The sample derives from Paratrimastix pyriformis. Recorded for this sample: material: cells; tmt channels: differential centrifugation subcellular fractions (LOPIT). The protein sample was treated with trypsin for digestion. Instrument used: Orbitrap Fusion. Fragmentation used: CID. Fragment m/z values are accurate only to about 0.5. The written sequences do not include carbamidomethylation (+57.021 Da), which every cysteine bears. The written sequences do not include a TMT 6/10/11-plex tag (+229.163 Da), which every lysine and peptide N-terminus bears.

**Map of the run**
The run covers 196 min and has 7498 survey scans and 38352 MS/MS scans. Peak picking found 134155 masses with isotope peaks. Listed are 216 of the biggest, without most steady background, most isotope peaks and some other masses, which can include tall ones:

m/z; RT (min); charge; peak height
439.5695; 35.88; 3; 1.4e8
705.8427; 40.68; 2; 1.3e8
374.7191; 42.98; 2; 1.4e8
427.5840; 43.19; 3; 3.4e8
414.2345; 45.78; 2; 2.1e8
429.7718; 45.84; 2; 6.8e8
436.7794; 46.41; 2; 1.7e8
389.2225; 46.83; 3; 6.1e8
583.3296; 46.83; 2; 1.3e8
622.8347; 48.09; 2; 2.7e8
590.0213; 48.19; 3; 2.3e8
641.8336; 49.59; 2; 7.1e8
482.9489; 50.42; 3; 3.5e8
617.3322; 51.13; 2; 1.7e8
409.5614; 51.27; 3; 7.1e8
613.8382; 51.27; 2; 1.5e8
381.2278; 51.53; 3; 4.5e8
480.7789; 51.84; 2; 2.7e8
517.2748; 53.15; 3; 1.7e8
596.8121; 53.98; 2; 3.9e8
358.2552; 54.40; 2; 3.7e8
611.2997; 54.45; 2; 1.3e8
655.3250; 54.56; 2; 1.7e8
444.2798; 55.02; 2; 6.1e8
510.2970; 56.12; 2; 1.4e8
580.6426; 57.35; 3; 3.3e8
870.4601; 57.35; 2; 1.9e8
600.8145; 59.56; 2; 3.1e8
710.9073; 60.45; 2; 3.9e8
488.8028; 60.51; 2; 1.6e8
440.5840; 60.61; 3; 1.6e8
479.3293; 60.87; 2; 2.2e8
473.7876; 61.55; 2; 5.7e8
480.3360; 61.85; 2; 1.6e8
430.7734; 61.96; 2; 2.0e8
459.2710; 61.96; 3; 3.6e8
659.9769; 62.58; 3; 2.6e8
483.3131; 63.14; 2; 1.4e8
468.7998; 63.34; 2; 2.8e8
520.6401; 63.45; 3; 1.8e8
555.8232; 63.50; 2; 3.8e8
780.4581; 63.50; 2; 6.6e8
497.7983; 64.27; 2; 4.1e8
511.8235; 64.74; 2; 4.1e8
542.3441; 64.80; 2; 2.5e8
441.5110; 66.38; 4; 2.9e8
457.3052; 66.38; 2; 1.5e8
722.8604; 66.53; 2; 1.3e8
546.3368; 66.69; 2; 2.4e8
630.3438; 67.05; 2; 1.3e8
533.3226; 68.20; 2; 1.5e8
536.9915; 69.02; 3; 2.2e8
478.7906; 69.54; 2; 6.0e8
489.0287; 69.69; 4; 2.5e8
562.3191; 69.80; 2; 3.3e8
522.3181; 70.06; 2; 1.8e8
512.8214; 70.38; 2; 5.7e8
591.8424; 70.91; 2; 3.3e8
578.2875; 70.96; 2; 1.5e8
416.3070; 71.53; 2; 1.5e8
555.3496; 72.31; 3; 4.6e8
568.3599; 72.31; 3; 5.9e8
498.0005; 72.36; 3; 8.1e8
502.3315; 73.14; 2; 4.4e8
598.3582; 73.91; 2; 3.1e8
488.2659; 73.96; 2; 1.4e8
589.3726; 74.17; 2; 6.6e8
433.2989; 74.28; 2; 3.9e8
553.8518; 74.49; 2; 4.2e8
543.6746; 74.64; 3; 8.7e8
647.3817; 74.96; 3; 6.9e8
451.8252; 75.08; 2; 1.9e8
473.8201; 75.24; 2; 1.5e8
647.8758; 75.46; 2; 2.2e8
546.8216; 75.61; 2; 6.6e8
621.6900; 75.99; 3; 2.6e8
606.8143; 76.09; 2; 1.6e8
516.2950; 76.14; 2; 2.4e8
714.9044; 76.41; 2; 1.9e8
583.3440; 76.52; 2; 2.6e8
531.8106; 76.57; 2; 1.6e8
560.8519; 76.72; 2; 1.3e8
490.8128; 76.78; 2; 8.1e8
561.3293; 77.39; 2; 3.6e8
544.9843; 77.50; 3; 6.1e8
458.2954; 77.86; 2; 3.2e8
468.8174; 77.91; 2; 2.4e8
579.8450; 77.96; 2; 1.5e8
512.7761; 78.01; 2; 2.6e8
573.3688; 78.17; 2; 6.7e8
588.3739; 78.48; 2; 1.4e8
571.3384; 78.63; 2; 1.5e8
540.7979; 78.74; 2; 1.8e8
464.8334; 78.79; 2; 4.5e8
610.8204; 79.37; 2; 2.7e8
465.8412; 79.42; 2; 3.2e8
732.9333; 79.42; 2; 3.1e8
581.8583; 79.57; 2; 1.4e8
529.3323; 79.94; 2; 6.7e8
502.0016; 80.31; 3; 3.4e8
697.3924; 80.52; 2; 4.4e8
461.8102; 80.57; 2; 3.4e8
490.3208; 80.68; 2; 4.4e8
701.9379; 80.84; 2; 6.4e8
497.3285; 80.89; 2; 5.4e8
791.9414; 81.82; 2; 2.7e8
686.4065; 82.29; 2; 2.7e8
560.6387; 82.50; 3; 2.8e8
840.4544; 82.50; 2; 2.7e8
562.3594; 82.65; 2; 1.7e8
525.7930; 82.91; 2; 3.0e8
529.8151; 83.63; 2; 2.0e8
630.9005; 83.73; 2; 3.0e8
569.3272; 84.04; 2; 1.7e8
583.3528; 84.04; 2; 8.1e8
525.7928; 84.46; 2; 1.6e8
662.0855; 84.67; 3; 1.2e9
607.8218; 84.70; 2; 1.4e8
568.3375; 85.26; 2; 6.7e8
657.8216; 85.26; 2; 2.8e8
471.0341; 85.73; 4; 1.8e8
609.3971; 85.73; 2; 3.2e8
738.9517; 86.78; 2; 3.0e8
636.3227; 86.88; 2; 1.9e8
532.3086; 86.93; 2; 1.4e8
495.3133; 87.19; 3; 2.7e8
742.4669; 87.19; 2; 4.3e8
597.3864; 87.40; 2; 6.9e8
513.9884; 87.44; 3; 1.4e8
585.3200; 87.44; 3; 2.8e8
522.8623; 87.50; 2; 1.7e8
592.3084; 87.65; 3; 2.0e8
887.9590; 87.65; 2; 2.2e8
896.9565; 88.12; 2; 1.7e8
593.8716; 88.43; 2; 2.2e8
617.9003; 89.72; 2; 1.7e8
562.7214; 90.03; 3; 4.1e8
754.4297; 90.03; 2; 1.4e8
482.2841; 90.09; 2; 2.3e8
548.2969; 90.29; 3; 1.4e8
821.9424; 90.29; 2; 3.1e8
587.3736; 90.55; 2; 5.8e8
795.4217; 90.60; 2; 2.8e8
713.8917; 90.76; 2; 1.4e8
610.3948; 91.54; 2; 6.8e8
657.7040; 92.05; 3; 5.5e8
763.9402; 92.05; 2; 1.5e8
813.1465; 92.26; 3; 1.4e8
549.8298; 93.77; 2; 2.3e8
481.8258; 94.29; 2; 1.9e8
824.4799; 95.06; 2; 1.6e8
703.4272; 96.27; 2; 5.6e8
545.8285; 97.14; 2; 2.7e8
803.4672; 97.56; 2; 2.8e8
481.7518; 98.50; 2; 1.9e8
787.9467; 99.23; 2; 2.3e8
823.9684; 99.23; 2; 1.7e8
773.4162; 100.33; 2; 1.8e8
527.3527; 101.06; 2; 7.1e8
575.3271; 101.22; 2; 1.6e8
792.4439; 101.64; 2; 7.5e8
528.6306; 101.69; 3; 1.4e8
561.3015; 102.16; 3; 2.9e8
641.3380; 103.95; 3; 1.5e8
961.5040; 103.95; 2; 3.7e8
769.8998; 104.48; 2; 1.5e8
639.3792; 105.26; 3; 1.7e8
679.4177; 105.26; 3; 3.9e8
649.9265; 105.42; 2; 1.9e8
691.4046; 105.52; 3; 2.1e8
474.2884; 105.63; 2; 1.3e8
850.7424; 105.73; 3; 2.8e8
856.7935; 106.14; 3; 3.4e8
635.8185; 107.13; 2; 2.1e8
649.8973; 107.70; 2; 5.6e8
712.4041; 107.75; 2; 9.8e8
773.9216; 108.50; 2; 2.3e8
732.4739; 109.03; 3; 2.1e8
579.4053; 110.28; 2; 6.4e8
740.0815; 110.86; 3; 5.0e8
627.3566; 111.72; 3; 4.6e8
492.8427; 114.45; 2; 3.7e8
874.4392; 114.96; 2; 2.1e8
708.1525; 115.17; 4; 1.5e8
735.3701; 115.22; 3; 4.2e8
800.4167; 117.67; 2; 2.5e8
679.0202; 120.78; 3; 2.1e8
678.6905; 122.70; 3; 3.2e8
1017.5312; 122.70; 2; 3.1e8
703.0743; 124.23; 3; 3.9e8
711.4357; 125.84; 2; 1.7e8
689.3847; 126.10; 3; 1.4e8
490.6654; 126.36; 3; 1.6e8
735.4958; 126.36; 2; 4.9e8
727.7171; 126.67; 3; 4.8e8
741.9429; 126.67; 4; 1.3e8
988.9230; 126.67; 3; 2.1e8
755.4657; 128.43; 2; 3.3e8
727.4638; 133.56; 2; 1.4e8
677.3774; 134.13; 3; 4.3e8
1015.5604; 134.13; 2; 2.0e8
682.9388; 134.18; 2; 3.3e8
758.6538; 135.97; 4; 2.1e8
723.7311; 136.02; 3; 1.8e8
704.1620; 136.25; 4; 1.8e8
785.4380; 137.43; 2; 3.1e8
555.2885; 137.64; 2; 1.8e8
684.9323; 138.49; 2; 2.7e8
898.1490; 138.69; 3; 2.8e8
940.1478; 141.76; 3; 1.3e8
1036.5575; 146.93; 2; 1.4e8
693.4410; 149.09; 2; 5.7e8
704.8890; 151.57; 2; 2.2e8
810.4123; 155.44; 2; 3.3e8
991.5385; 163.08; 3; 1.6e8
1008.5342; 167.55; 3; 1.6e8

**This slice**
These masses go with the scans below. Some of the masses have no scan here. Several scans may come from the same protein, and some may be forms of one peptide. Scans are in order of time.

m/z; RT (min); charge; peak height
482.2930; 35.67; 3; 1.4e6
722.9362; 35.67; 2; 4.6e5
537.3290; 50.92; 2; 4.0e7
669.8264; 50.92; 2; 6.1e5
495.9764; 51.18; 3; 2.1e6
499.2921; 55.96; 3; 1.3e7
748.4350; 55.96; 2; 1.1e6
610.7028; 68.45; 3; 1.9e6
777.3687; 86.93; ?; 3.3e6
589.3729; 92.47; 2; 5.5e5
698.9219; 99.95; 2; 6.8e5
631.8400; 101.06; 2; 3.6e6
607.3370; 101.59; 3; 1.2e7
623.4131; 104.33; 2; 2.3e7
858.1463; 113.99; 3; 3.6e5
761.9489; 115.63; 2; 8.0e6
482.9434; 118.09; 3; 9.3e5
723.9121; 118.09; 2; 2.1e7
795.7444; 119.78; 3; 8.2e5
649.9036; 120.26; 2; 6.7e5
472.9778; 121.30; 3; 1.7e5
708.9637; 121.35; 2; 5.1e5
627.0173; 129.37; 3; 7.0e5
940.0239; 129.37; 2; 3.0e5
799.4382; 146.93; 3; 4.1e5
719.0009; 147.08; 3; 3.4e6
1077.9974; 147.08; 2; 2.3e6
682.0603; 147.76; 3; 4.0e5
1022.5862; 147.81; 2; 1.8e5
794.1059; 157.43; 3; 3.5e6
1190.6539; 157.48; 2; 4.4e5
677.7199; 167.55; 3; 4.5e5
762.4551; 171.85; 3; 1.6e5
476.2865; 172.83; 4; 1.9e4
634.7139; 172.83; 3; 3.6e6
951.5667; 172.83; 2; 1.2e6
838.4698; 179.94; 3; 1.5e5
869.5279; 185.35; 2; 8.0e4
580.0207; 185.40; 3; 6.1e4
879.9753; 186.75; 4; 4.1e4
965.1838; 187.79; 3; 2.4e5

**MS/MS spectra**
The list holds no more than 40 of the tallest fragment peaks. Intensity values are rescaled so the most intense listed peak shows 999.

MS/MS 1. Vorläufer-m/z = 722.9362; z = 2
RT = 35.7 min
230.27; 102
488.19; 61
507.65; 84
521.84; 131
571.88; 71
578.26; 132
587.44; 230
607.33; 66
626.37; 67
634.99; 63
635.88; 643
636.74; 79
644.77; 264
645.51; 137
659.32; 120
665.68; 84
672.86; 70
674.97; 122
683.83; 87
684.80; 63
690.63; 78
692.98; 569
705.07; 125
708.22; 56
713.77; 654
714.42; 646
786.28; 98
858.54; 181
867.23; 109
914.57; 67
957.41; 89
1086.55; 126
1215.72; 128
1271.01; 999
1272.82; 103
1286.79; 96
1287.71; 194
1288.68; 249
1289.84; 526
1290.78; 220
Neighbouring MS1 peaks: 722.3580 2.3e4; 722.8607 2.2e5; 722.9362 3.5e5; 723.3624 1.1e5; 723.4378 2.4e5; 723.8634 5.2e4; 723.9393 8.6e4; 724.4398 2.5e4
Ranked matches:
1) KAQQQIDR - near certain, 99%
Annotated peaks: 521.84 -> b5++ | 587.44 -> b1+ | 635.88 -> b7++ | 659.32 -> y5+ | 713.77 -> parent-H2O++ | 786.28 -> b3+ | 858.54 -> y7+ | 914.57 -> b4+ | 1271.01 -> b7+

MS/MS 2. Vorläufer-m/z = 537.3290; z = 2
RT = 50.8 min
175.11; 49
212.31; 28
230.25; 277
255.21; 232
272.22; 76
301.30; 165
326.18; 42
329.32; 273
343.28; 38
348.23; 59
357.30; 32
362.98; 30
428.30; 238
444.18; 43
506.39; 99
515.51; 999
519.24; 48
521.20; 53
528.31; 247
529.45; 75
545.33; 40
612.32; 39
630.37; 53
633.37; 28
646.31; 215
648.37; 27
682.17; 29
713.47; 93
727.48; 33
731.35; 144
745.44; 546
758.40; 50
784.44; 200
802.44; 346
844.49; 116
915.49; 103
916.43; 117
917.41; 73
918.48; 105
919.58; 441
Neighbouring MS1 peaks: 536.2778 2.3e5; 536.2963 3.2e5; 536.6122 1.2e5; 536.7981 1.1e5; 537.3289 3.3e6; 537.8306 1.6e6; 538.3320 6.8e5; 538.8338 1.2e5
Ranked matches:
1) VVTTTAPR - near certain, 99%
Annotated peaks: 175.11 -> y1+ | 255.21 -> y2-NH3+ | 272.22 -> y2+ | 301.30 -> a1+ | 326.18 -> y3-NH3+ | 329.32 -> b1+ | 343.28 -> y3+ | 428.30 -> b2+ | 444.18 -> y4+ | 545.33 -> y5+ | 612.32 -> b4-H2O+ | 630.37 -> b4+ | 646.31 -> y6+ | 713.47 -> b5-H2O+ | 727.48 -> y7-H2O+ | 731.35 -> b5+ | 745.44 -> y7+ | 784.44 -> b6-H2O+ | 802.44 -> b6+

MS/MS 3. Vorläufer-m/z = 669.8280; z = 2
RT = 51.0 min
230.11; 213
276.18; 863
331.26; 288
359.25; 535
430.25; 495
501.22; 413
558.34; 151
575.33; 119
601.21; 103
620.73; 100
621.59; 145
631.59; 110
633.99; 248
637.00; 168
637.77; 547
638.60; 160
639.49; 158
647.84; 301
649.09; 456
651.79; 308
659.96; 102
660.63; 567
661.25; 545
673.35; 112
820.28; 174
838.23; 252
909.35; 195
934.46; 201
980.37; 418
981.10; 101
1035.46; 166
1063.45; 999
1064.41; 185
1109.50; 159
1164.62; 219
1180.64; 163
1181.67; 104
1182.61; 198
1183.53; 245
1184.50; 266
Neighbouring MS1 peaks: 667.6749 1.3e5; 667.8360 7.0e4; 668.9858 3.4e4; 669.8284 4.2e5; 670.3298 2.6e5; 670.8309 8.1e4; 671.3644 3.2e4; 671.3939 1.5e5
Ranked matches:
1) EAAGDFNETR - near certain, 99%
Annotated peaks: 276.18 -> y2+ | 331.26 -> a1+ | 359.25 -> b1+ | 430.25 -> b2+ | 501.22 -> b3+ | 558.34 -> b4+ | 660.63 -> parent-H2O++ | 673.35 -> b5+ | 820.28 -> b6+ or y7-H2O+ | 838.23 -> y7+ | 909.35 -> y8+ | 934.46 -> b7+ | 980.37 -> y9+ | 1035.46 -> a8+ | 1063.45 -> b8+ | 1064.41 -> b8+ isotope | 1164.62 -> b9+

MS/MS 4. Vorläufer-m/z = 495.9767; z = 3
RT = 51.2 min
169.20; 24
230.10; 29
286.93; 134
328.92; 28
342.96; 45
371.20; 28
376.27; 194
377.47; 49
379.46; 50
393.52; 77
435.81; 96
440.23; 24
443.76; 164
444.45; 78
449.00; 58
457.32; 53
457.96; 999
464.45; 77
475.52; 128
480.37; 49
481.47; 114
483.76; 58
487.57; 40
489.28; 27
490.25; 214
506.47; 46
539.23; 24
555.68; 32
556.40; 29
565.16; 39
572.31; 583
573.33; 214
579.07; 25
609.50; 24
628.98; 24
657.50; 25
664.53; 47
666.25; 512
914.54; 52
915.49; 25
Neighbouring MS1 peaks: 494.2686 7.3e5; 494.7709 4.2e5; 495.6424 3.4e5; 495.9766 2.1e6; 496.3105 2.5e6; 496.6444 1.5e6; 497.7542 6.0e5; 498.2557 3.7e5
Ranked matches:
1) RGLQTEPVK - near certain, 99%
Annotated peaks: 286.93 -> y3++ | 376.27 -> y1+ | 457.96 -> b6++ | 475.52 -> y2+ | 490.25 -> parent-H2O+++ | 506.47 -> b7++ | 556.40 -> b3+ | 572.31 -> y3+ | 573.33 -> y3+ isotope | 914.54 -> b6+ | 915.49 -> b6+ isotope

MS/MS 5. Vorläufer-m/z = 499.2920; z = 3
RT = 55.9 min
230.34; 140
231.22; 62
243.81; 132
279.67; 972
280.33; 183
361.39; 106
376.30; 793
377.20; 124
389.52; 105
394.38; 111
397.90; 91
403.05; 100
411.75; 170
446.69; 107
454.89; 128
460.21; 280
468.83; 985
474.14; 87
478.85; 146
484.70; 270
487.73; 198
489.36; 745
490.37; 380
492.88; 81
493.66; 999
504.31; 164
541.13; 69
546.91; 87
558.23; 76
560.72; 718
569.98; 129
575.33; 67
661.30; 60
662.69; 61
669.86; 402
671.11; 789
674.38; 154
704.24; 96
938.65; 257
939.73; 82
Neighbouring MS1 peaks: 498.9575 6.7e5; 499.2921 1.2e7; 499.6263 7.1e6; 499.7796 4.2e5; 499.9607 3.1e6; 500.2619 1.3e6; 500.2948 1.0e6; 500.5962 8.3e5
Ranked matches:
1) RGDYTNALK - near certain, 99%
Annotated peaks: 279.67 -> b3++ | 361.39 -> b4++ | 376.30 -> y1+ | 377.20 -> y1+ isotope | 411.75 -> b5++ | 468.83 -> b6++ | 489.36 -> y2+ | 493.66 -> parent-H2O+++ | 504.31 -> b7++ | 541.13 -> b3-NH3+ | 546.91 -> y8-H2O++ | 558.23 -> b3+ | 560.72 -> b8++ or y3+ | 674.38 -> y4+ | 938.65 -> y6+ | 939.73 -> y6+ isotope

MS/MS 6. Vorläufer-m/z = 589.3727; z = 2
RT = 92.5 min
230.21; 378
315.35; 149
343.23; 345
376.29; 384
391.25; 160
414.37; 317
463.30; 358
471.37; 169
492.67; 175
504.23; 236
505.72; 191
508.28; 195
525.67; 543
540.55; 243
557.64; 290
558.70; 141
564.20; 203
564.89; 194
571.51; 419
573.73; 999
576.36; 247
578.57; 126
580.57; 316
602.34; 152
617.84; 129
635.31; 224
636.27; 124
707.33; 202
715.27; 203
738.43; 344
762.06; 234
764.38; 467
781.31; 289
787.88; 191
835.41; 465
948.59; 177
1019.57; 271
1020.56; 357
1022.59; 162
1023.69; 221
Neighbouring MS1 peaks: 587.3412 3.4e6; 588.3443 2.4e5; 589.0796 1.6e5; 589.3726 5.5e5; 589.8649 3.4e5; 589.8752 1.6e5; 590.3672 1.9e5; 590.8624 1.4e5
Ranked matches:
1) LAGMISK - near certain, 99%
Annotated peaks: 315.35 -> a1+ | 343.23 -> b1+ | 376.29 -> y1+ | 414.37 -> b2+ | 463.30 -> y2+ | 471.37 -> b3+ | 576.36 -> y3+ | 580.57 -> parent-H2O++ | 602.34 -> b4+ | 707.33 -> y4+ | 715.27 -> b5+ | 764.38 -> y5+ | 835.41 -> y6+

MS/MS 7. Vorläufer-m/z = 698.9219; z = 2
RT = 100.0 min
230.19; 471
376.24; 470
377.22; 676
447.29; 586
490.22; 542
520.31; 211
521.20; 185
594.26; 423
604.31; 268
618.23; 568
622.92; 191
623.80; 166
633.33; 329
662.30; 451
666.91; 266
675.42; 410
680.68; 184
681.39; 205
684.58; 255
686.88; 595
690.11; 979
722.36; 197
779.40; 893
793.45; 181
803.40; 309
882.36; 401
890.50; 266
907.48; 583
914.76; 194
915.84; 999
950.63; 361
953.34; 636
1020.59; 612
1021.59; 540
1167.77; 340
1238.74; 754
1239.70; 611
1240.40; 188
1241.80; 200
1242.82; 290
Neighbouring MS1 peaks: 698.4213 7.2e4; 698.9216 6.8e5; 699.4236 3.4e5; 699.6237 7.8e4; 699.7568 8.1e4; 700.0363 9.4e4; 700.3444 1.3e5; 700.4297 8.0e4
Ranked matches:
1) FLQGQFAK - near certain, 99%
Annotated peaks: 376.24 -> y1+ | 377.22 -> b1+ | 447.29 -> y2+ | 490.22 -> b2+ | 594.26 -> y3+ | 618.23 -> b3+ | 675.42 -> b4+ | 690.11 -> parent-H2O++ | 722.36 -> y4+ | 779.40 -> y5+ | 803.40 -> b5+ | 890.50 -> y6-NH3+ | 907.48 -> y6+ | 950.63 -> b6+ | 1020.59 -> y7+

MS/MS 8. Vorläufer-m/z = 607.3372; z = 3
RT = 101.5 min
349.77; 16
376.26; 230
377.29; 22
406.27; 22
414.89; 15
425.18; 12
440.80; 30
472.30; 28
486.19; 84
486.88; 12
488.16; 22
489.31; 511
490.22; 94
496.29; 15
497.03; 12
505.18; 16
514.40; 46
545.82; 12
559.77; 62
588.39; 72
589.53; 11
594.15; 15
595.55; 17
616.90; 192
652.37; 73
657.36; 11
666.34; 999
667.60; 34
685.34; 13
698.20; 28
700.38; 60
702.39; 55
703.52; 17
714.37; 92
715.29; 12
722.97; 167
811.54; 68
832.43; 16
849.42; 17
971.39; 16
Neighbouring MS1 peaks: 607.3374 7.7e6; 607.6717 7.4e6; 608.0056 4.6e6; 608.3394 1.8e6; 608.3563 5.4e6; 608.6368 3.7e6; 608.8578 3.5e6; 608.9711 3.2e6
Ranked matches:
1) HEMALCFNVIK - near certain, 99%
Annotated peaks: 376.26 -> y1+ | 377.29 -> y1+ isotope | 406.27 -> b5++ | 472.30 -> y2-NH3+ | 486.19 -> b6++ | 489.31 -> y2+ | 490.22 -> y2+ isotope | 559.77 -> b7++ | 588.39 -> y3+ | 589.53 -> y3+ isotope | 616.90 -> b8++ | 666.34 -> b9++ | 698.20 -> b4+ | 702.39 -> y4+ | 703.52 -> y4+ isotope | 722.97 -> b10++ | 811.54 -> b5+ | 971.39 -> b6+

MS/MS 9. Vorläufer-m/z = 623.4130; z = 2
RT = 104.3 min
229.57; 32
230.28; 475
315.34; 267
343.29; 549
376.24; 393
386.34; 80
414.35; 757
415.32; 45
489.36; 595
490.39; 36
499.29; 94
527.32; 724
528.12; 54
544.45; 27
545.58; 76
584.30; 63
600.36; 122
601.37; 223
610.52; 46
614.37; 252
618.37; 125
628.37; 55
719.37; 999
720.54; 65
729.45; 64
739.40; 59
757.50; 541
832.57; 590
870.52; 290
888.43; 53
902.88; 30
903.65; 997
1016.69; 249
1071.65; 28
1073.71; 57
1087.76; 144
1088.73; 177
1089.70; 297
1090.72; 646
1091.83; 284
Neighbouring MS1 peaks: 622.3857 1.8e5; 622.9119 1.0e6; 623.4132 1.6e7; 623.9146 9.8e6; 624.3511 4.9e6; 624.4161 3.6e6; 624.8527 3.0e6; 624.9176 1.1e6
Ranked matches:
1) LAITELK - near certain, 99%
Annotated peaks: 315.34 -> a1+ | 343.29 -> b1+ | 376.24 -> y1+ | 386.34 -> a2+ | 414.35 -> b2+ | 415.32 -> b2+ isotope | 489.36 -> y2+ | 490.39 -> y2+ isotope | 499.29 -> a3+ | 527.32 -> b3+ | 528.12 -> b3+ isotope | 600.36 -> y3-H2O+ | 601.37 -> y3-NH3+ | 610.52 -> b4-H2O+ | 614.37 -> parent-H2O++ | 618.37 -> y3+ | 628.37 -> b4+ | 719.37 -> y4+ | 720.54 -> y4+ isotope | 729.45 -> a5+ | 739.40 -> b5-H2O+ | 757.50 -> b5+ | 832.57 -> y5+ | 870.52 -> b6+ | 903.65 -> y6+

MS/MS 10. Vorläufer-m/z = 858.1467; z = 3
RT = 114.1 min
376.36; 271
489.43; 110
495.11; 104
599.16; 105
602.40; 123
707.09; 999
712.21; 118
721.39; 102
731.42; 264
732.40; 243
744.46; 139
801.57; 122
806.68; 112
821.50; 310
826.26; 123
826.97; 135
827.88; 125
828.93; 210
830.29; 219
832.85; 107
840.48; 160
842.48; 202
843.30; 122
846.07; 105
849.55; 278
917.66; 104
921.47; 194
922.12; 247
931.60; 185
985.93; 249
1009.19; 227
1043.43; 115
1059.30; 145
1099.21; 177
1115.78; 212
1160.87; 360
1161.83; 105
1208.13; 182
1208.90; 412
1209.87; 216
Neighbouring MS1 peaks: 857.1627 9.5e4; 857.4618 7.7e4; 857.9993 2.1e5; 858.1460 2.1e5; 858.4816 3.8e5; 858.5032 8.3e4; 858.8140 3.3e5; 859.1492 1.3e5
Ranked matches:
1) LLTTTGDRLPDNEADELIK - near certain, 99%
Annotated peaks: 376.36 -> y1+ | 489.43 -> y2+ | 602.40 -> y3+ | 707.09 -> b11++ | 731.42 -> y4+ | 744.46 -> y18+++ | 821.50 -> y12++ | 828.93 -> b13++ | 917.66 -> y6+ | 921.47 -> b15++ | 931.60 -> b7+ | 985.93 -> b16++ | 1059.30 -> y17++ | 1099.21 -> b18++ | 1115.78 -> y18++ | 1160.87 -> y8+ | 1161.83 -> y8+ isotope

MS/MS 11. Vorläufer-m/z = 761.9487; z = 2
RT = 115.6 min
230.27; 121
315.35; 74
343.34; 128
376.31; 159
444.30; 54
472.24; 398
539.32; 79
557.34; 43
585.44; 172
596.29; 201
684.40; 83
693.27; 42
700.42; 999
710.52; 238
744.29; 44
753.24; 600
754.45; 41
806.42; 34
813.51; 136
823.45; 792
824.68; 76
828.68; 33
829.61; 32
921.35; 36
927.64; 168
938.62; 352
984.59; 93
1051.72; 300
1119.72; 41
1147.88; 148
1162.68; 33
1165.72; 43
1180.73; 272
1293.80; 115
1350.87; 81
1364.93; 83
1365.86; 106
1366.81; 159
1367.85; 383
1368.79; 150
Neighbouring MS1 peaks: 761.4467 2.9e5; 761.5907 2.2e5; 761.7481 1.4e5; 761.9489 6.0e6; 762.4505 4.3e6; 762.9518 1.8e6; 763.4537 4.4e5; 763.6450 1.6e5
Ranked matches:
1) LEIDLNGYK - near certain, 99%
Annotated peaks: 315.35 -> a1+ | 343.34 -> b1+ | 376.31 -> y1+ | 444.30 -> a2+ | 472.24 -> b2+ | 539.32 -> y2+ | 557.34 -> a3+ | 585.44 -> b3+ | 596.29 -> y3+ | 693.27 -> y4-NH3+ | 700.42 -> b4+ | 710.52 -> y4+ | 753.24 -> parent-H2O++ | 806.42 -> y5-NH3+ | 813.51 -> b5+ | 823.45 -> y5+ | 921.35 -> y6-NH3+ | 927.64 -> b6+ | 938.62 -> y6+ | 984.59 -> b7+ | 1051.72 -> y7+ | 1119.72 -> a8+ | 1147.88 -> b8+ | 1162.68 -> y8-H2O+ | 1180.73 -> y8+

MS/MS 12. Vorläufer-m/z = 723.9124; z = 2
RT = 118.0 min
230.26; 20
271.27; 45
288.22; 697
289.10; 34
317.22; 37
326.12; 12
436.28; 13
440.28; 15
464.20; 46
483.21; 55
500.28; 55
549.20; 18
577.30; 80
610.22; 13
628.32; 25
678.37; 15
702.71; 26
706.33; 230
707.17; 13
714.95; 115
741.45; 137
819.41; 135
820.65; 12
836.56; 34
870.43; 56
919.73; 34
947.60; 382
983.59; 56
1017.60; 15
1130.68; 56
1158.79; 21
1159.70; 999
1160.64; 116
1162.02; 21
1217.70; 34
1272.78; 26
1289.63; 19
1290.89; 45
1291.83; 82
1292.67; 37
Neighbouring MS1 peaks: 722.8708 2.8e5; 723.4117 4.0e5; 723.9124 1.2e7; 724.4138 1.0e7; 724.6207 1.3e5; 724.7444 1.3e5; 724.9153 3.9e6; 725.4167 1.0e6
Ranked matches:
1) SFLELQPDLR - near certain, 99%
Annotated peaks: 271.27 -> y2-NH3+ | 288.22 -> y2+ | 317.22 -> b1+ | 436.28 -> a2+ | 464.20 -> b2+ | 500.28 -> y4+ | 577.30 -> b3+ | 628.32 -> y5+ | 706.33 -> b4+ | 707.17 -> b4+ isotope | 714.95 -> parent-H2O++ | 741.45 -> y6+ | 819.41 -> b5+ | 870.43 -> y7+ | 947.60 -> b6+ | 983.59 -> y8+ | 1130.68 -> y9+ | 1159.70 -> b8+ | 1160.64 -> b8+ isotope | 1272.78 -> b9+

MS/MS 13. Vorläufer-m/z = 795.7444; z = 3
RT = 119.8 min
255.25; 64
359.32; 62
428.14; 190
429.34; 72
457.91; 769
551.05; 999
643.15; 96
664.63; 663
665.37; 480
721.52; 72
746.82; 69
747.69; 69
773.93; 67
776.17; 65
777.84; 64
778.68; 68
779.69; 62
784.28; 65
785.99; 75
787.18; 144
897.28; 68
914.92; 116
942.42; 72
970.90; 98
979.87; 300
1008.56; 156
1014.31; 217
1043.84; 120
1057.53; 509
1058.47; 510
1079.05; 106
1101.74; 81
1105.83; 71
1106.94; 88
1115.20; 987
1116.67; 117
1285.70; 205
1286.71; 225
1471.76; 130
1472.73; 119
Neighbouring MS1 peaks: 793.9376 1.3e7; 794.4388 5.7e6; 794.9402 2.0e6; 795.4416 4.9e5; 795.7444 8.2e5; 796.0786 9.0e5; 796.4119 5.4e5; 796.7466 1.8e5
Ranked matches:
1) ESFAMFDLDADKEGVPR - near certain, 99%
Annotated peaks: 255.25 -> y2-NH3+ | 359.32 -> b1+ | 428.14 -> y4+ or b2-H2O+ | 457.91 -> y6++ | 551.05 -> y8++ | 643.15 -> b9++ | 665.37 -> y10++ | 787.18 -> y12-H2O++ | 897.28 -> y14++ | 914.92 -> b12++ or y6+ | 942.42 -> b6+ | 970.90 -> y15++ or b13-H2O++ | 979.87 -> b13++ | 1014.31 -> y16++ | 1057.53 -> b7+ or b15++ | 1285.70 -> b9+ | 1471.76 -> b11+ | 1472.73 -> b11+ isotope

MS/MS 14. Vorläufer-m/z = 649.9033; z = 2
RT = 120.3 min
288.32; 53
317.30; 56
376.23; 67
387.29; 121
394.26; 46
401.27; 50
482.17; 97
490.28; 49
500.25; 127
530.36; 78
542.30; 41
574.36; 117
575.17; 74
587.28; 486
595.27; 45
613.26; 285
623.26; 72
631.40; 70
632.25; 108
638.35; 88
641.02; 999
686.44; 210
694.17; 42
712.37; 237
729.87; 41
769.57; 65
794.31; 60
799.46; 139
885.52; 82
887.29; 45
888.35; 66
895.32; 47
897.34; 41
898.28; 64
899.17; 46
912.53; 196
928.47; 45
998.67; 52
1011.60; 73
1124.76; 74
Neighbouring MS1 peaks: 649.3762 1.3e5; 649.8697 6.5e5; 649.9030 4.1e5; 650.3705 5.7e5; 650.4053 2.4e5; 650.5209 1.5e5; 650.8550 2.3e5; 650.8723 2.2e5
Ranked matches:
1) ALGAALADVIR - very likely, 90%
Annotated peaks: 288.32 -> y2+ | 387.29 -> y3+ | 500.25 -> y10++ | 542.30 -> b4+ | 613.26 -> b5+ | 641.02 -> parent-H2O++ | 686.44 -> y6+ | 769.57 -> a7+ | 885.52 -> y9+ | 912.53 -> b8+ | 998.67 -> y10+ | 1011.60 -> b9+ | 1124.76 -> b10+

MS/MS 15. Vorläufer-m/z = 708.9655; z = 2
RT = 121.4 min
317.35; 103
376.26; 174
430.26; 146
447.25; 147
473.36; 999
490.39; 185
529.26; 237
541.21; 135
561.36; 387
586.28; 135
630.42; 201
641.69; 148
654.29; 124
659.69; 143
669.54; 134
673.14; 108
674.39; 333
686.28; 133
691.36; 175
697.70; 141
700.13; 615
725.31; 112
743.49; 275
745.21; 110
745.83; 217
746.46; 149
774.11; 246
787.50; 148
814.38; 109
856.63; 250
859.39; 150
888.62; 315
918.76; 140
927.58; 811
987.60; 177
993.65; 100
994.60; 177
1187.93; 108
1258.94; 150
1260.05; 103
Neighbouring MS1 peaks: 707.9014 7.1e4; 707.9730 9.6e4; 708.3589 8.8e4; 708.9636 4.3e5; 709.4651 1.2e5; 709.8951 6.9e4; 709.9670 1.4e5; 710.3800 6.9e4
Ranked matches:
1) SLVTLLANK - near certain, 99%
Annotated peaks: 376.26 -> y1+ | 430.26 -> b2+ | 473.36 -> y2-NH3+ | 490.39 -> y2+ | 529.26 -> b3+ | 561.36 -> y3+ | 630.42 -> b4+ | 674.39 -> y4+ | 700.13 -> parent-H2O++ | 743.49 -> b5+ | 787.50 -> y5+ | 856.63 -> b6+ | 888.62 -> y6+ | 927.58 -> b7+ | 987.60 -> y7+

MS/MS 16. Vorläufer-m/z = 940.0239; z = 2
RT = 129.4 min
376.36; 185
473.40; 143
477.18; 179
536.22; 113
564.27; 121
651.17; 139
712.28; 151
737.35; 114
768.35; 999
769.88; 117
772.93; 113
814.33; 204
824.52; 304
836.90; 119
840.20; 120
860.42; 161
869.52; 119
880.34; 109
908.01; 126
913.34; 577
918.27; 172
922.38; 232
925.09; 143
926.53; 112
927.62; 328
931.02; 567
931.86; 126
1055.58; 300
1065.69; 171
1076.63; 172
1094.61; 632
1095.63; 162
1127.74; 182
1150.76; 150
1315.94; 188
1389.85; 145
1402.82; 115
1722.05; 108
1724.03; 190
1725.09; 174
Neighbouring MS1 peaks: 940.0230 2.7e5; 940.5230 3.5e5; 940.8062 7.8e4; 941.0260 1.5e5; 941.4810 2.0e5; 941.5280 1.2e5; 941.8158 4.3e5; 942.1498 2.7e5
Ranked matches:
1) GNYSYLQSFLTK - near certain, 99%
Annotated peaks: 376.36 -> y1+ | 477.18 -> y2+ or y6++ | 536.22 -> a3+ | 564.27 -> b3+ | 651.17 -> b4+ | 737.35 -> y4+ | 814.33 -> b5+ | 824.52 -> y5+ | 927.62 -> b6+ | 931.02 -> parent-H2O++ | 1055.58 -> b7+ | 1065.69 -> y7+ | 1315.94 -> y9+ | 1402.82 -> b10+

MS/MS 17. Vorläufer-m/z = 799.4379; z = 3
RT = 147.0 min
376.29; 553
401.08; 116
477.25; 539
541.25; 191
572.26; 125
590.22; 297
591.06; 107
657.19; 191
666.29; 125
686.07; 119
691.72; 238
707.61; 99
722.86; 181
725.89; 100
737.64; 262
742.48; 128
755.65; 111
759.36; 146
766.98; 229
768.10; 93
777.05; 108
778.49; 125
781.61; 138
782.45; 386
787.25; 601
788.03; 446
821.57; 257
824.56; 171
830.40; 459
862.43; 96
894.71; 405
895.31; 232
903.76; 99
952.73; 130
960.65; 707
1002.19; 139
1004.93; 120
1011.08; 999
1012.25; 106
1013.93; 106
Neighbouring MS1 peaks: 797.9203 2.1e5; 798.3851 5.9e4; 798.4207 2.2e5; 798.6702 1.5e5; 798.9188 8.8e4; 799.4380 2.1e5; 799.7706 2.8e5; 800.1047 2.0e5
Relative to scan 16, this peptide measures about 517.26 Da heavier. Shared peaks include scan 16's y1+, y4+ and y5+.
Ranked matches:
1) VSLAM[+15.9949]GNYSYLQSFLTK - very likely, 90%
Annotated peaks: 376.29 -> y1+ | 477.25 -> y2+ | 541.25 -> b8++ | 666.29 -> b10++ | 722.86 -> b11++ | 737.64 -> y4+ | 787.25 -> b12++ | 821.57 -> b13-H2O++ | 824.56 -> y5+ | 830.40 -> b13++ | 952.73 -> y6+ | 960.65 -> b15++ | 1002.19 -> b16-H2O++ | 1011.08 -> b16++

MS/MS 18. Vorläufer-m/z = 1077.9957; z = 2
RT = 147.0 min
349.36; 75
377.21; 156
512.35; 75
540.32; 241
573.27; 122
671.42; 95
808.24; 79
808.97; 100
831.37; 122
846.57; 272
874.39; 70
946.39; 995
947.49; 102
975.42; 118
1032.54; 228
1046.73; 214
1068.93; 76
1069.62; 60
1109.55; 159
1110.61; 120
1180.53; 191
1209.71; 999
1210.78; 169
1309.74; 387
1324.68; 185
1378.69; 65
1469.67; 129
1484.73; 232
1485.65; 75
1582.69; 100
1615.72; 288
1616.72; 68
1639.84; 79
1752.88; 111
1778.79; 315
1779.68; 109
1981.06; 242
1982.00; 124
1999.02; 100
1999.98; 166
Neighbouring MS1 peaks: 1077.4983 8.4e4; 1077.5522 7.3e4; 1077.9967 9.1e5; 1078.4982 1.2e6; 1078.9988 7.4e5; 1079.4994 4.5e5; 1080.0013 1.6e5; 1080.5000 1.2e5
Ranked matches:
1) FYMCDYAECLGILDR - near certain, 99%
Annotated peaks: 349.36 -> a1+ | 377.21 -> b1+ | 512.35 -> a2+ | 540.32 -> b2+ | 573.27 -> y5+ | 671.42 -> b3+ | 808.24 -> y13++ | 831.37 -> b4+ | 846.57 -> y7+ | 946.39 -> b5+ | 947.49 -> b5+ isotope | 975.42 -> y8+ | 1046.73 -> y9+ | 1068.93 -> parent-H2O++ | 1109.55 -> b6+ | 1110.61 -> b6+ isotope | 1180.53 -> b7+ | 1209.71 -> y10+ | 1210.78 -> y10+ isotope | 1309.74 -> b8+ | 1324.68 -> y11+ | 1469.67 -> b9+ | 1484.73 -> y12+ | 1485.65 -> y12+ isotope | 1582.69 -> b10+ | 1615.72 -> y13+ | 1616.72 -> y13+ isotope | 1639.84 -> b11+ | 1752.88 -> b12+ | 1778.79 -> y14+ | 1779.68 -> y14+ isotope | 1981.06 -> b14+ | 1982.00 -> b14+ isotope

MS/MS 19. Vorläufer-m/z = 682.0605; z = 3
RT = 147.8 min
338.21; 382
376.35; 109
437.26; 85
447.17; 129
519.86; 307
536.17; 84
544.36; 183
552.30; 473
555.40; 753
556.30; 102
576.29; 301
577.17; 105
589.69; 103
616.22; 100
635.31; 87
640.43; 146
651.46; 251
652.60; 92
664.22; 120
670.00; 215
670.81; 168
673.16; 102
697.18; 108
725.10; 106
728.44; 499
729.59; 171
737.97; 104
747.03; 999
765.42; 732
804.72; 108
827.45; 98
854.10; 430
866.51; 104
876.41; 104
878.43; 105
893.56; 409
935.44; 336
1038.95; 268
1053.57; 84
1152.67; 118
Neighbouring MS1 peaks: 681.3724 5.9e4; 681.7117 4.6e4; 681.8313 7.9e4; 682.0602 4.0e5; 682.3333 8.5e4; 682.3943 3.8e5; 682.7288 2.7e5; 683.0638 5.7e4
Ranked matches:
1) LLVPLTDGLQNVDVYR - near certain, 99%
Annotated peaks: 338.21 -> y2+ | 437.26 -> y3+ | 447.17 -> y7++ | 519.86 -> b8++ | 552.30 -> y4+ | 555.40 -> b3+ | 556.30 -> b3+ isotope | 576.29 -> b9++ | 589.69 -> y10++ | 640.43 -> y11++ or b10++ | 651.46 -> y5+ | 697.18 -> y12++ | 737.97 -> b12-H2O++ | 747.03 -> b12++ | 765.42 -> y6+ | 804.72 -> b13++ | 854.10 -> b14++ | 866.51 -> b6+ | 876.41 -> y7-NH3+ | 893.56 -> y7+ | 935.44 -> b15++

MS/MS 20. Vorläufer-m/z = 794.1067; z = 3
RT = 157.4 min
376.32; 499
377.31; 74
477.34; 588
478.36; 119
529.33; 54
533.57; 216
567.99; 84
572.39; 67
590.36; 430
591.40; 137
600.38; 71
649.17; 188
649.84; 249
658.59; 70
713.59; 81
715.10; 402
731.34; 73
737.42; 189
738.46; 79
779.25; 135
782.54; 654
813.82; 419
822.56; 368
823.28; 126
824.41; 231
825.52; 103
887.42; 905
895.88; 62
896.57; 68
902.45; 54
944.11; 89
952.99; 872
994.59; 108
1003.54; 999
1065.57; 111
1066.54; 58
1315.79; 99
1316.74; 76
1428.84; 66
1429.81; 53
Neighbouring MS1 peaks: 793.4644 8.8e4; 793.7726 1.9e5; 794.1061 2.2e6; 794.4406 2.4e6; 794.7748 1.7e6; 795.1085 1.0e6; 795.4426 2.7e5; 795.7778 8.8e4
Against scan 17, the neutral mass is about 15.99 Da lighter. Shared peaks include scan 17's y1+, y2+, y4+ and y5+. Shifted by that mass, divided by the ion's charge: scan 17's b11++ to 715.10, b12++ to 779.25, b13++ to 822.56, b15++ to 952.99.
Ranked matches:
1) VSLAMGNYSYLQSFLTK - near certain, 99%
Annotated peaks: 376.32 -> y1+ | 377.31 -> y1+ isotope | 477.34 -> y2+ | 478.36 -> y2+ isotope | 529.33 -> b3+ | 533.57 -> b8++ or y7++ | 567.99 -> b9-H2O++ | 590.36 -> y3+ | 591.40 -> y3+ isotope | 600.38 -> b4+ | 713.59 -> b5-H2O+ | 715.10 -> b11++ | 737.42 -> y4+ | 738.46 -> y4+ isotope | 779.25 -> b12++ | 813.82 -> b13-H2O++ | 822.56 -> b13++ | 824.41 -> y5+ | 895.88 -> b14++ | 902.45 -> b7+ | 952.99 -> b15++ | 1065.57 -> y7+ or b8+ | 1315.79 -> y9+ or b10+ | 1428.84 -> b11+ | 1429.81 -> b11+ isotope

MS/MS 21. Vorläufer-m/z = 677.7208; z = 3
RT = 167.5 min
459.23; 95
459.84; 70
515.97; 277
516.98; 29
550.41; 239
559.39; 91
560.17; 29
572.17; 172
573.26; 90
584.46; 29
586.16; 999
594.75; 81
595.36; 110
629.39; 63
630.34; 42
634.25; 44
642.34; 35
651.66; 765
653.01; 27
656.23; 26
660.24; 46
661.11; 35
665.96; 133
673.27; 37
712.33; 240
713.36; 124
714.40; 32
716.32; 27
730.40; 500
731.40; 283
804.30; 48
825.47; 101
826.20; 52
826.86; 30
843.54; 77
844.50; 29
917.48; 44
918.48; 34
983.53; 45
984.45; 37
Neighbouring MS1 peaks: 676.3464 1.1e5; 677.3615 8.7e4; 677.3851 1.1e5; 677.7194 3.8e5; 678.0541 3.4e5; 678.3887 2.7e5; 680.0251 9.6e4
Ranked matches:
1) FDAALGLLSALGTPTAQR - very likely, 90%
Annotated peaks: 459.23 -> b7++ | 515.97 -> b8++ | 550.41 -> b9-H2O++ | 559.39 -> b9++ | 572.17 -> y5+ | 586.16 -> b10-H2O++ | 594.75 -> b10++ | 634.25 -> b4+ | 651.66 -> b11++ | 656.23 -> y6-NH3+ | 673.27 -> y6+ | 712.33 -> y7-H2O+ | 713.36 -> y7-H2O+ isotope | 730.40 -> y7+ or b13++ | 804.30 -> b6+ | 825.47 -> y8-H2O+ | 843.54 -> y8+ | 844.50 -> y8+ isotope | 917.48 -> b7+

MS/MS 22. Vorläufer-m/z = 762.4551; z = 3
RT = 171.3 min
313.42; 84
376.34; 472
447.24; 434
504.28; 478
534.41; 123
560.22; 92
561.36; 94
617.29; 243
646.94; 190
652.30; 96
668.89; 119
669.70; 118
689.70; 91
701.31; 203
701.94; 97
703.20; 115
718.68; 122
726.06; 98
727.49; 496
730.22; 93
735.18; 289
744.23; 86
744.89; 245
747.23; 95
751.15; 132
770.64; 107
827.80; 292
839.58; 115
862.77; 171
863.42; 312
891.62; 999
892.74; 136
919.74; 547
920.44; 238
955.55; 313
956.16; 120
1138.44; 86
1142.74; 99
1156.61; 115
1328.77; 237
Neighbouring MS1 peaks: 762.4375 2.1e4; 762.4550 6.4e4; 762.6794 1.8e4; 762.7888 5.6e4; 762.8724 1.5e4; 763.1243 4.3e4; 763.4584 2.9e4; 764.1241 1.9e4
Ranked matches:
1) GVDSIGPIVSSLVSQLGAK - very likely, 90%
Annotated peaks: 376.34 -> y1+ | 447.24 -> y2+ | 504.28 -> y3+ | 534.41 -> b9++ | 560.22 -> a4+ | 617.29 -> y4+ | 668.89 -> b12-H2O++ | 701.31 -> b5+ | 727.49 -> b13++ | 891.62 -> b16++ | 919.74 -> b17++ | 955.55 -> b18++

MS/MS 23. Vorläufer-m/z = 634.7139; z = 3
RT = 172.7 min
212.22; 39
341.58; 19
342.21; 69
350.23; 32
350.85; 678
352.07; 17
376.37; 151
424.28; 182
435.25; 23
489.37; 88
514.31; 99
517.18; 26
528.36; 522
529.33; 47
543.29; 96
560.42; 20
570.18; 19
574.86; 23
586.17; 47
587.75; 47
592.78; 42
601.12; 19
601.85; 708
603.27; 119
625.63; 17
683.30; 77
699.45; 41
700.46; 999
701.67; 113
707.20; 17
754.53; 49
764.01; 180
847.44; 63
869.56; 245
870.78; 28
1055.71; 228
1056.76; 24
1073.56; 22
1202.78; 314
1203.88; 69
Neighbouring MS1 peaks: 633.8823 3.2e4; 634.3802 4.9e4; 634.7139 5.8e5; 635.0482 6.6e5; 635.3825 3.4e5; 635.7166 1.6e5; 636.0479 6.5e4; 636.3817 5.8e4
Ranked matches:
1) LLNIADWFPNLK - near certain, 99%
Annotated peaks: 350.85 -> y4++ | 376.37 -> y1+ | 424.28 -> y5++ | 435.25 -> b6++ | 489.37 -> y2+ | 517.18 -> y6++ | 528.36 -> b7++ | 574.86 -> y7++ | 592.78 -> b8-H2O++ | 601.85 -> b8++ | 603.27 -> y3+ | 700.46 -> y4+ | 754.53 -> b5+ | 764.01 -> b11++ | 847.44 -> y5+ | 869.56 -> b6+ | 1055.71 -> b7+ | 1056.76 -> b7+ isotope | 1202.78 -> b8+ | 1203.88 -> b8+ isotope

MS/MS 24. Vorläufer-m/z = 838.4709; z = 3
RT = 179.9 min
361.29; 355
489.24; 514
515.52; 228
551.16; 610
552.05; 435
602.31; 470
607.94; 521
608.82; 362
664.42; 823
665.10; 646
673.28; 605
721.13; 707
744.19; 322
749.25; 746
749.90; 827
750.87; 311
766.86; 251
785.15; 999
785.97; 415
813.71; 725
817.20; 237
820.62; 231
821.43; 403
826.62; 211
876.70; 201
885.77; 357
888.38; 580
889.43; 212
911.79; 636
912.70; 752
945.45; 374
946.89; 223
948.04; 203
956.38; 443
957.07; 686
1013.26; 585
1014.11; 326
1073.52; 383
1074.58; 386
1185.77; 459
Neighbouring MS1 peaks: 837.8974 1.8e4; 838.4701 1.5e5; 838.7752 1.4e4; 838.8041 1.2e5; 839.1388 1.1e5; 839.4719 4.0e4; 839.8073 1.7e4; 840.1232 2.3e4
Ranked matches:
1) ASFVGPLEALLLGAGGSAALQDAR - very likely, 90%
Annotated peaks: 361.29 -> y3+ | 489.24 -> y4+ | 602.31 -> y5+ | 673.28 -> y6+ | 721.13 -> b12++ | 749.90 -> b13++ | 785.15 -> b14++ | 813.71 -> b15++ | 876.70 -> b17-H2O++ | 885.77 -> b17++ | 888.38 -> y9+ | 889.43 -> y9+ isotope | 945.45 -> y10+ | 956.38 -> b19++ | 1013.26 -> b20++ | 1073.52 -> y12+

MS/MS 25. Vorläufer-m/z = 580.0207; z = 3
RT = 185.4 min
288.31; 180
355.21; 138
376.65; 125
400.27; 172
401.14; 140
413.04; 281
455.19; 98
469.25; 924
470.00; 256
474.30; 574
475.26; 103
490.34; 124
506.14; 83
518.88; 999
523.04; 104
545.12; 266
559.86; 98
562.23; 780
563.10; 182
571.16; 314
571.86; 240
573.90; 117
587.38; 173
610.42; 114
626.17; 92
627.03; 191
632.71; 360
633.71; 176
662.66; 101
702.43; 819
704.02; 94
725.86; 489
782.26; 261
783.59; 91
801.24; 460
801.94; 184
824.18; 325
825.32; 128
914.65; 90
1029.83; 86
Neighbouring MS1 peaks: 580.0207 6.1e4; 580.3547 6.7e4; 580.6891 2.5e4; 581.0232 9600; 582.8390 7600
Ranked matches:
1) AVPLVDLVDLWIR - near certain, 99%
Annotated peaks: 288.31 -> y2+ | 400.27 -> b2+ | 413.04 -> b6++ | 469.25 -> a3+ or b7++ | 474.30 -> y3+ | 475.26 -> y3+ isotope | 518.88 -> b8++ | 587.38 -> y4+ | 610.42 -> b4+ | 632.71 -> b10++ | 702.43 -> y5+ | 725.86 -> b11++ | 801.24 -> y6+ | 914.65 -> y7+

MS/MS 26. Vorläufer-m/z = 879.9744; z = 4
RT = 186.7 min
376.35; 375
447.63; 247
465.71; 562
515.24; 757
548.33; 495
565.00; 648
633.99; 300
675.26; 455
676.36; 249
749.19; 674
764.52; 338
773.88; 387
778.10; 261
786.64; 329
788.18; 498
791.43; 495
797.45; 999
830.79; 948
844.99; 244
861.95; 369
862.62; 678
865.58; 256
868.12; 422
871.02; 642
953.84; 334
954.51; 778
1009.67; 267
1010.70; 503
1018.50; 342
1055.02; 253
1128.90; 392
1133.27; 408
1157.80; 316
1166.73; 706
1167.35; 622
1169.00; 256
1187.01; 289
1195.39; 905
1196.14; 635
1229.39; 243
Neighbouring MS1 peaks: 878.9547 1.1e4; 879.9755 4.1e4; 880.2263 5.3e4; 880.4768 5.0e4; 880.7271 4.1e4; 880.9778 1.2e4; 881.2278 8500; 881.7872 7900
Ranked matches:
1) GAMGEIAAVVGPQSLGDLQGALATAFDQATAK - very likely, 90%
Annotated peaks: 376.35 -> y1+ | 447.63 -> y2+ | 548.33 -> y3+ | 675.26 -> b5+ | 676.36 -> b5+ isotope | 862.62 -> y6+ | 868.12 -> y15++ | 953.84 -> y17++ | 1009.67 -> y7+ | 1010.70 -> y18++ | 1133.27 -> b22++ | 1166.73 -> y21++ | 1169.00 -> b23++ | 1195.39 -> y22++

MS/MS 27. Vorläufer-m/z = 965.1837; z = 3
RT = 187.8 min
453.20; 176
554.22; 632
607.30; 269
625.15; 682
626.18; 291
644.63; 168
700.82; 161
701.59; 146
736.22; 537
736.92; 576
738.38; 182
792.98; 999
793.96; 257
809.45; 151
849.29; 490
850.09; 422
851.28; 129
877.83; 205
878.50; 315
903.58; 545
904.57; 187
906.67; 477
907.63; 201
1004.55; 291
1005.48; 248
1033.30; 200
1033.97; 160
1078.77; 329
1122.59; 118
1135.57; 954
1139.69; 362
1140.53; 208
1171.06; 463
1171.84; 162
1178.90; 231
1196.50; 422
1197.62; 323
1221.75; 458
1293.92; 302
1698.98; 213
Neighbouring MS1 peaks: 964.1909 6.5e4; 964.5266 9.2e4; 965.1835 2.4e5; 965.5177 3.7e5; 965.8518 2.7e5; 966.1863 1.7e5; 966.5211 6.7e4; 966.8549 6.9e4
Ranked matches:
1) AFNEVITPADIALIGGLCALATYDR - very likely, 90%
Annotated peaks: 453.20 -> y3+ | 554.22 -> y4+ | 607.30 -> y5-H2O+ | 625.15 -> y5+ | 626.18 -> y5+ isotope | 644.63 -> b10++ | 700.82 -> b11++ | 736.22 -> b12++ | 738.38 -> y6+ | 792.98 -> b13++ | 809.45 -> y7+ | 849.29 -> b14++ | 877.83 -> b15++ | 903.58 -> b6+ | 904.57 -> b6+ isotope | 906.67 -> b16++ | 1004.55 -> b7+ | 1033.97 -> b18-H2O++ | 1078.77 -> b19++ | 1122.59 -> y10-NH3+ | 1135.57 -> b20++ | 1139.69 -> y10+ | 1140.53 -> y10+ isotope | 1171.06 -> b21++ | 1196.50 -> y11+ | 1197.62 -> y11+ isotope | 1293.92 -> b23-H2O++

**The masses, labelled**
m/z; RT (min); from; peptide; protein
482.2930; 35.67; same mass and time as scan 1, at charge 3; KAQQQIDR; COP9 signalosome complex subunit 1 (A0ABQ8UWF7)
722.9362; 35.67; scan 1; KAQQQIDR; COP9 signalosome complex subunit 1 (A0ABQ8UWF7)
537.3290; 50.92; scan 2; VVTTTAPR; Saposin B-type domain-containing protein (A0ABQ8UW07)
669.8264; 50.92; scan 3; EAAGDFNETR; DNA-dependent protein kinase catalytic subunit (A0ABQ8UT79)
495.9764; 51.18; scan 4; RGLQTEPVK; Saposin B-type domain-containing protein (A0ABQ8UW07)
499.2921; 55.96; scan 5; RGDYTNALK; COP9 signalosome complex subunit 1 (A0ABQ8UWF7)
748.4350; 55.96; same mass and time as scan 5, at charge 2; RGDYTNALK; COP9 signalosome complex subunit 1 (A0ABQ8UWF7)
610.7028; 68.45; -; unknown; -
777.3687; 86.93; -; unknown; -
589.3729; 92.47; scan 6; LAGMISK; DNA double-strand break repair Rad50 ATPase (A0ABQ8UIM0)
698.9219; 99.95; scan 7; FLQGQFAK; DNA double-strand break repair Rad50 ATPase (A0ABQ8UIM0)
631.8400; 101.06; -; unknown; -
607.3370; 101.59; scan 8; HEMALCFNVIK; COP9 signalosome complex subunit 1 (A0ABQ8UWF7)
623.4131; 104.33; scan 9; LAITELK; COP9 signalosome complex subunit 1 (A0ABQ8UWF7)
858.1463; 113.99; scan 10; LLTTTGDRLPDNEADELIK; Calmodulin A (A0ABQ8UX78)
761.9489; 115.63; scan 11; LEIDLNGYK; COP9 signalosome complex subunit 1 (A0ABQ8UWF7)
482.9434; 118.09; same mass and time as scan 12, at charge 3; SFLELQPDLR; COP9 signalosome complex subunit 1 (A0ABQ8UWF7)
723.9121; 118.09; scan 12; SFLELQPDLR; COP9 signalosome complex subunit 1 (A0ABQ8UWF7)
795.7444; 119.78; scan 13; ESFAMFDLDADKEGVPR; Calmodulin A (A0ABQ8UX78)
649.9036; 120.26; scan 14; ALGAALADVIR; DNA-dependent protein kinase catalytic subunit (A0ABQ8UT79)
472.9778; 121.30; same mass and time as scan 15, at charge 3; SLVTLLANK; DNA double-strand break repair Rad50 ATPase (A0ABQ8UIM0)
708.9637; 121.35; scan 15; SLVTLLANK; DNA double-strand break repair Rad50 ATPase (A0ABQ8UIM0)
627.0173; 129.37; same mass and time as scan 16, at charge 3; GNYSYLQSFLTK; COP9 signalosome complex subunit 1 (A0ABQ8UWF7)
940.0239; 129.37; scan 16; GNYSYLQSFLTK; COP9 signalosome complex subunit 1 (A0ABQ8UWF7)
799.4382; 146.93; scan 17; VSLAM[+15.9949]GNYSYLQSFLTK; COP9 signalosome complex subunit 1 (A0ABQ8UWF7)
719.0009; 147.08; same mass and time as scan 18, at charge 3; FYMCDYAECLGILDR; COP9 signalosome complex subunit 1 (A0ABQ8UWF7)
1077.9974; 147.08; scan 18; FYMCDYAECLGILDR; COP9 signalosome complex subunit 1 (A0ABQ8UWF7)
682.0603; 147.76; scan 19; LLVPLTDGLQNVDVYR; DNA double-strand break repair Rad50 ATPase (A0ABQ8UIM0)
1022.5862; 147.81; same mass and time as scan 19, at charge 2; LLVPLTDGLQNVDVYR; DNA double-strand break repair Rad50 ATPase (A0ABQ8UIM0)
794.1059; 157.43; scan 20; VSLAMGNYSYLQSFLTK; COP9 signalosome complex subunit 1 (A0ABQ8UWF7)
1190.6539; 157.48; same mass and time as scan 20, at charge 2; VSLAMGNYSYLQSFLTK; COP9 signalosome complex subunit 1 (A0ABQ8UWF7)
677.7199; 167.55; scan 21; FDAALGLLSALGTPTAQR; DNA double-strand break repair Rad50 ATPase (A0ABQ8UIM0)
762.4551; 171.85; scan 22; GVDSIGPIVSSLVSQLGAK; DNA double-strand break repair Rad50 ATPase (A0ABQ8UIM0)
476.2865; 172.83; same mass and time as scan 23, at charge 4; LLNIADWFPNLK; COP9 signalosome complex subunit 1 (A0ABQ8UWF7)
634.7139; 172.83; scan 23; LLNIADWFPNLK; COP9 signalosome complex subunit 1 (A0ABQ8UWF7)
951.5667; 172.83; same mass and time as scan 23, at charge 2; LLNIADWFPNLK; COP9 signalosome complex subunit 1 (A0ABQ8UWF7)
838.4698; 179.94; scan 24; ASFVGPLEALLLGAGGSAALQDAR; DNA double-strand break repair Rad50 ATPase (A0ABQ8UIM0)
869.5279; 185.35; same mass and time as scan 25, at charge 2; AVPLVDLVDLWIR; DNA double-strand break repair Rad50 ATPase (A0ABQ8UIM0)
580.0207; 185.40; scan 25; AVPLVDLVDLWIR; DNA double-strand break repair Rad50 ATPase (A0ABQ8UIM0)
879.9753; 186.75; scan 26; GAMGEIAAVVGPQSLGDLQGALATAFDQATAK; DNA double-strand break repair Rad50 ATPase (A0ABQ8UIM0)
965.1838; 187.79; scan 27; AFNEVITPADIALIGGLCALATYDR; COP9 signalosome complex subunit 1 (A0ABQ8UWF7)

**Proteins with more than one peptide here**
- Scans 1, 5, 8, 9, 11, 12, 16, 17, 18, 20, 23 and 27: 11 peptides of COP9 signalosome complex subunit 1 (PAPYR_806, A0ABQ8UWF7). These scans cover residues 64-75, 81-87, 123-139, 161-169, 183-210, 263-287, 302-311 and 317-331 of its 373 residues.
- Scans 2 and 4: 2 peptides of Saposin B-type domain-containing protein (PAPYR_2130, A0ABQ8UW07). These scans cover residues 198-206 and 253-260 of its 380 residues.
- Scans 3 and 14: 2 peptides of DNA-dependent protein kinase catalytic subunit (PAPYR_1873, A0ABQ8UT79). These scans cover residues 832-841 and 2822-2832 of its 2878 residues.
- Scans 6, 7, 15, 19, 21, 22, 24, 25 and 26: 9 peptides of DNA double-strand break repair Rad50 ATPase (PAPYR_7345, A0ABQ8UIM0). These scans cover residues 564-581, 1370-1382, 1797-1815, 2048-2055, 2932-2963, 3404-3427, 3837-3845, 5397-5403 and 5877-5892 of its 7794 residues.
- Scans 10 and 13: 2 peptides of Calmodulin A (PAPYR_734, A0ABQ8UX78). These scans cover residues 121-137 and 149-167 of its 202 residues.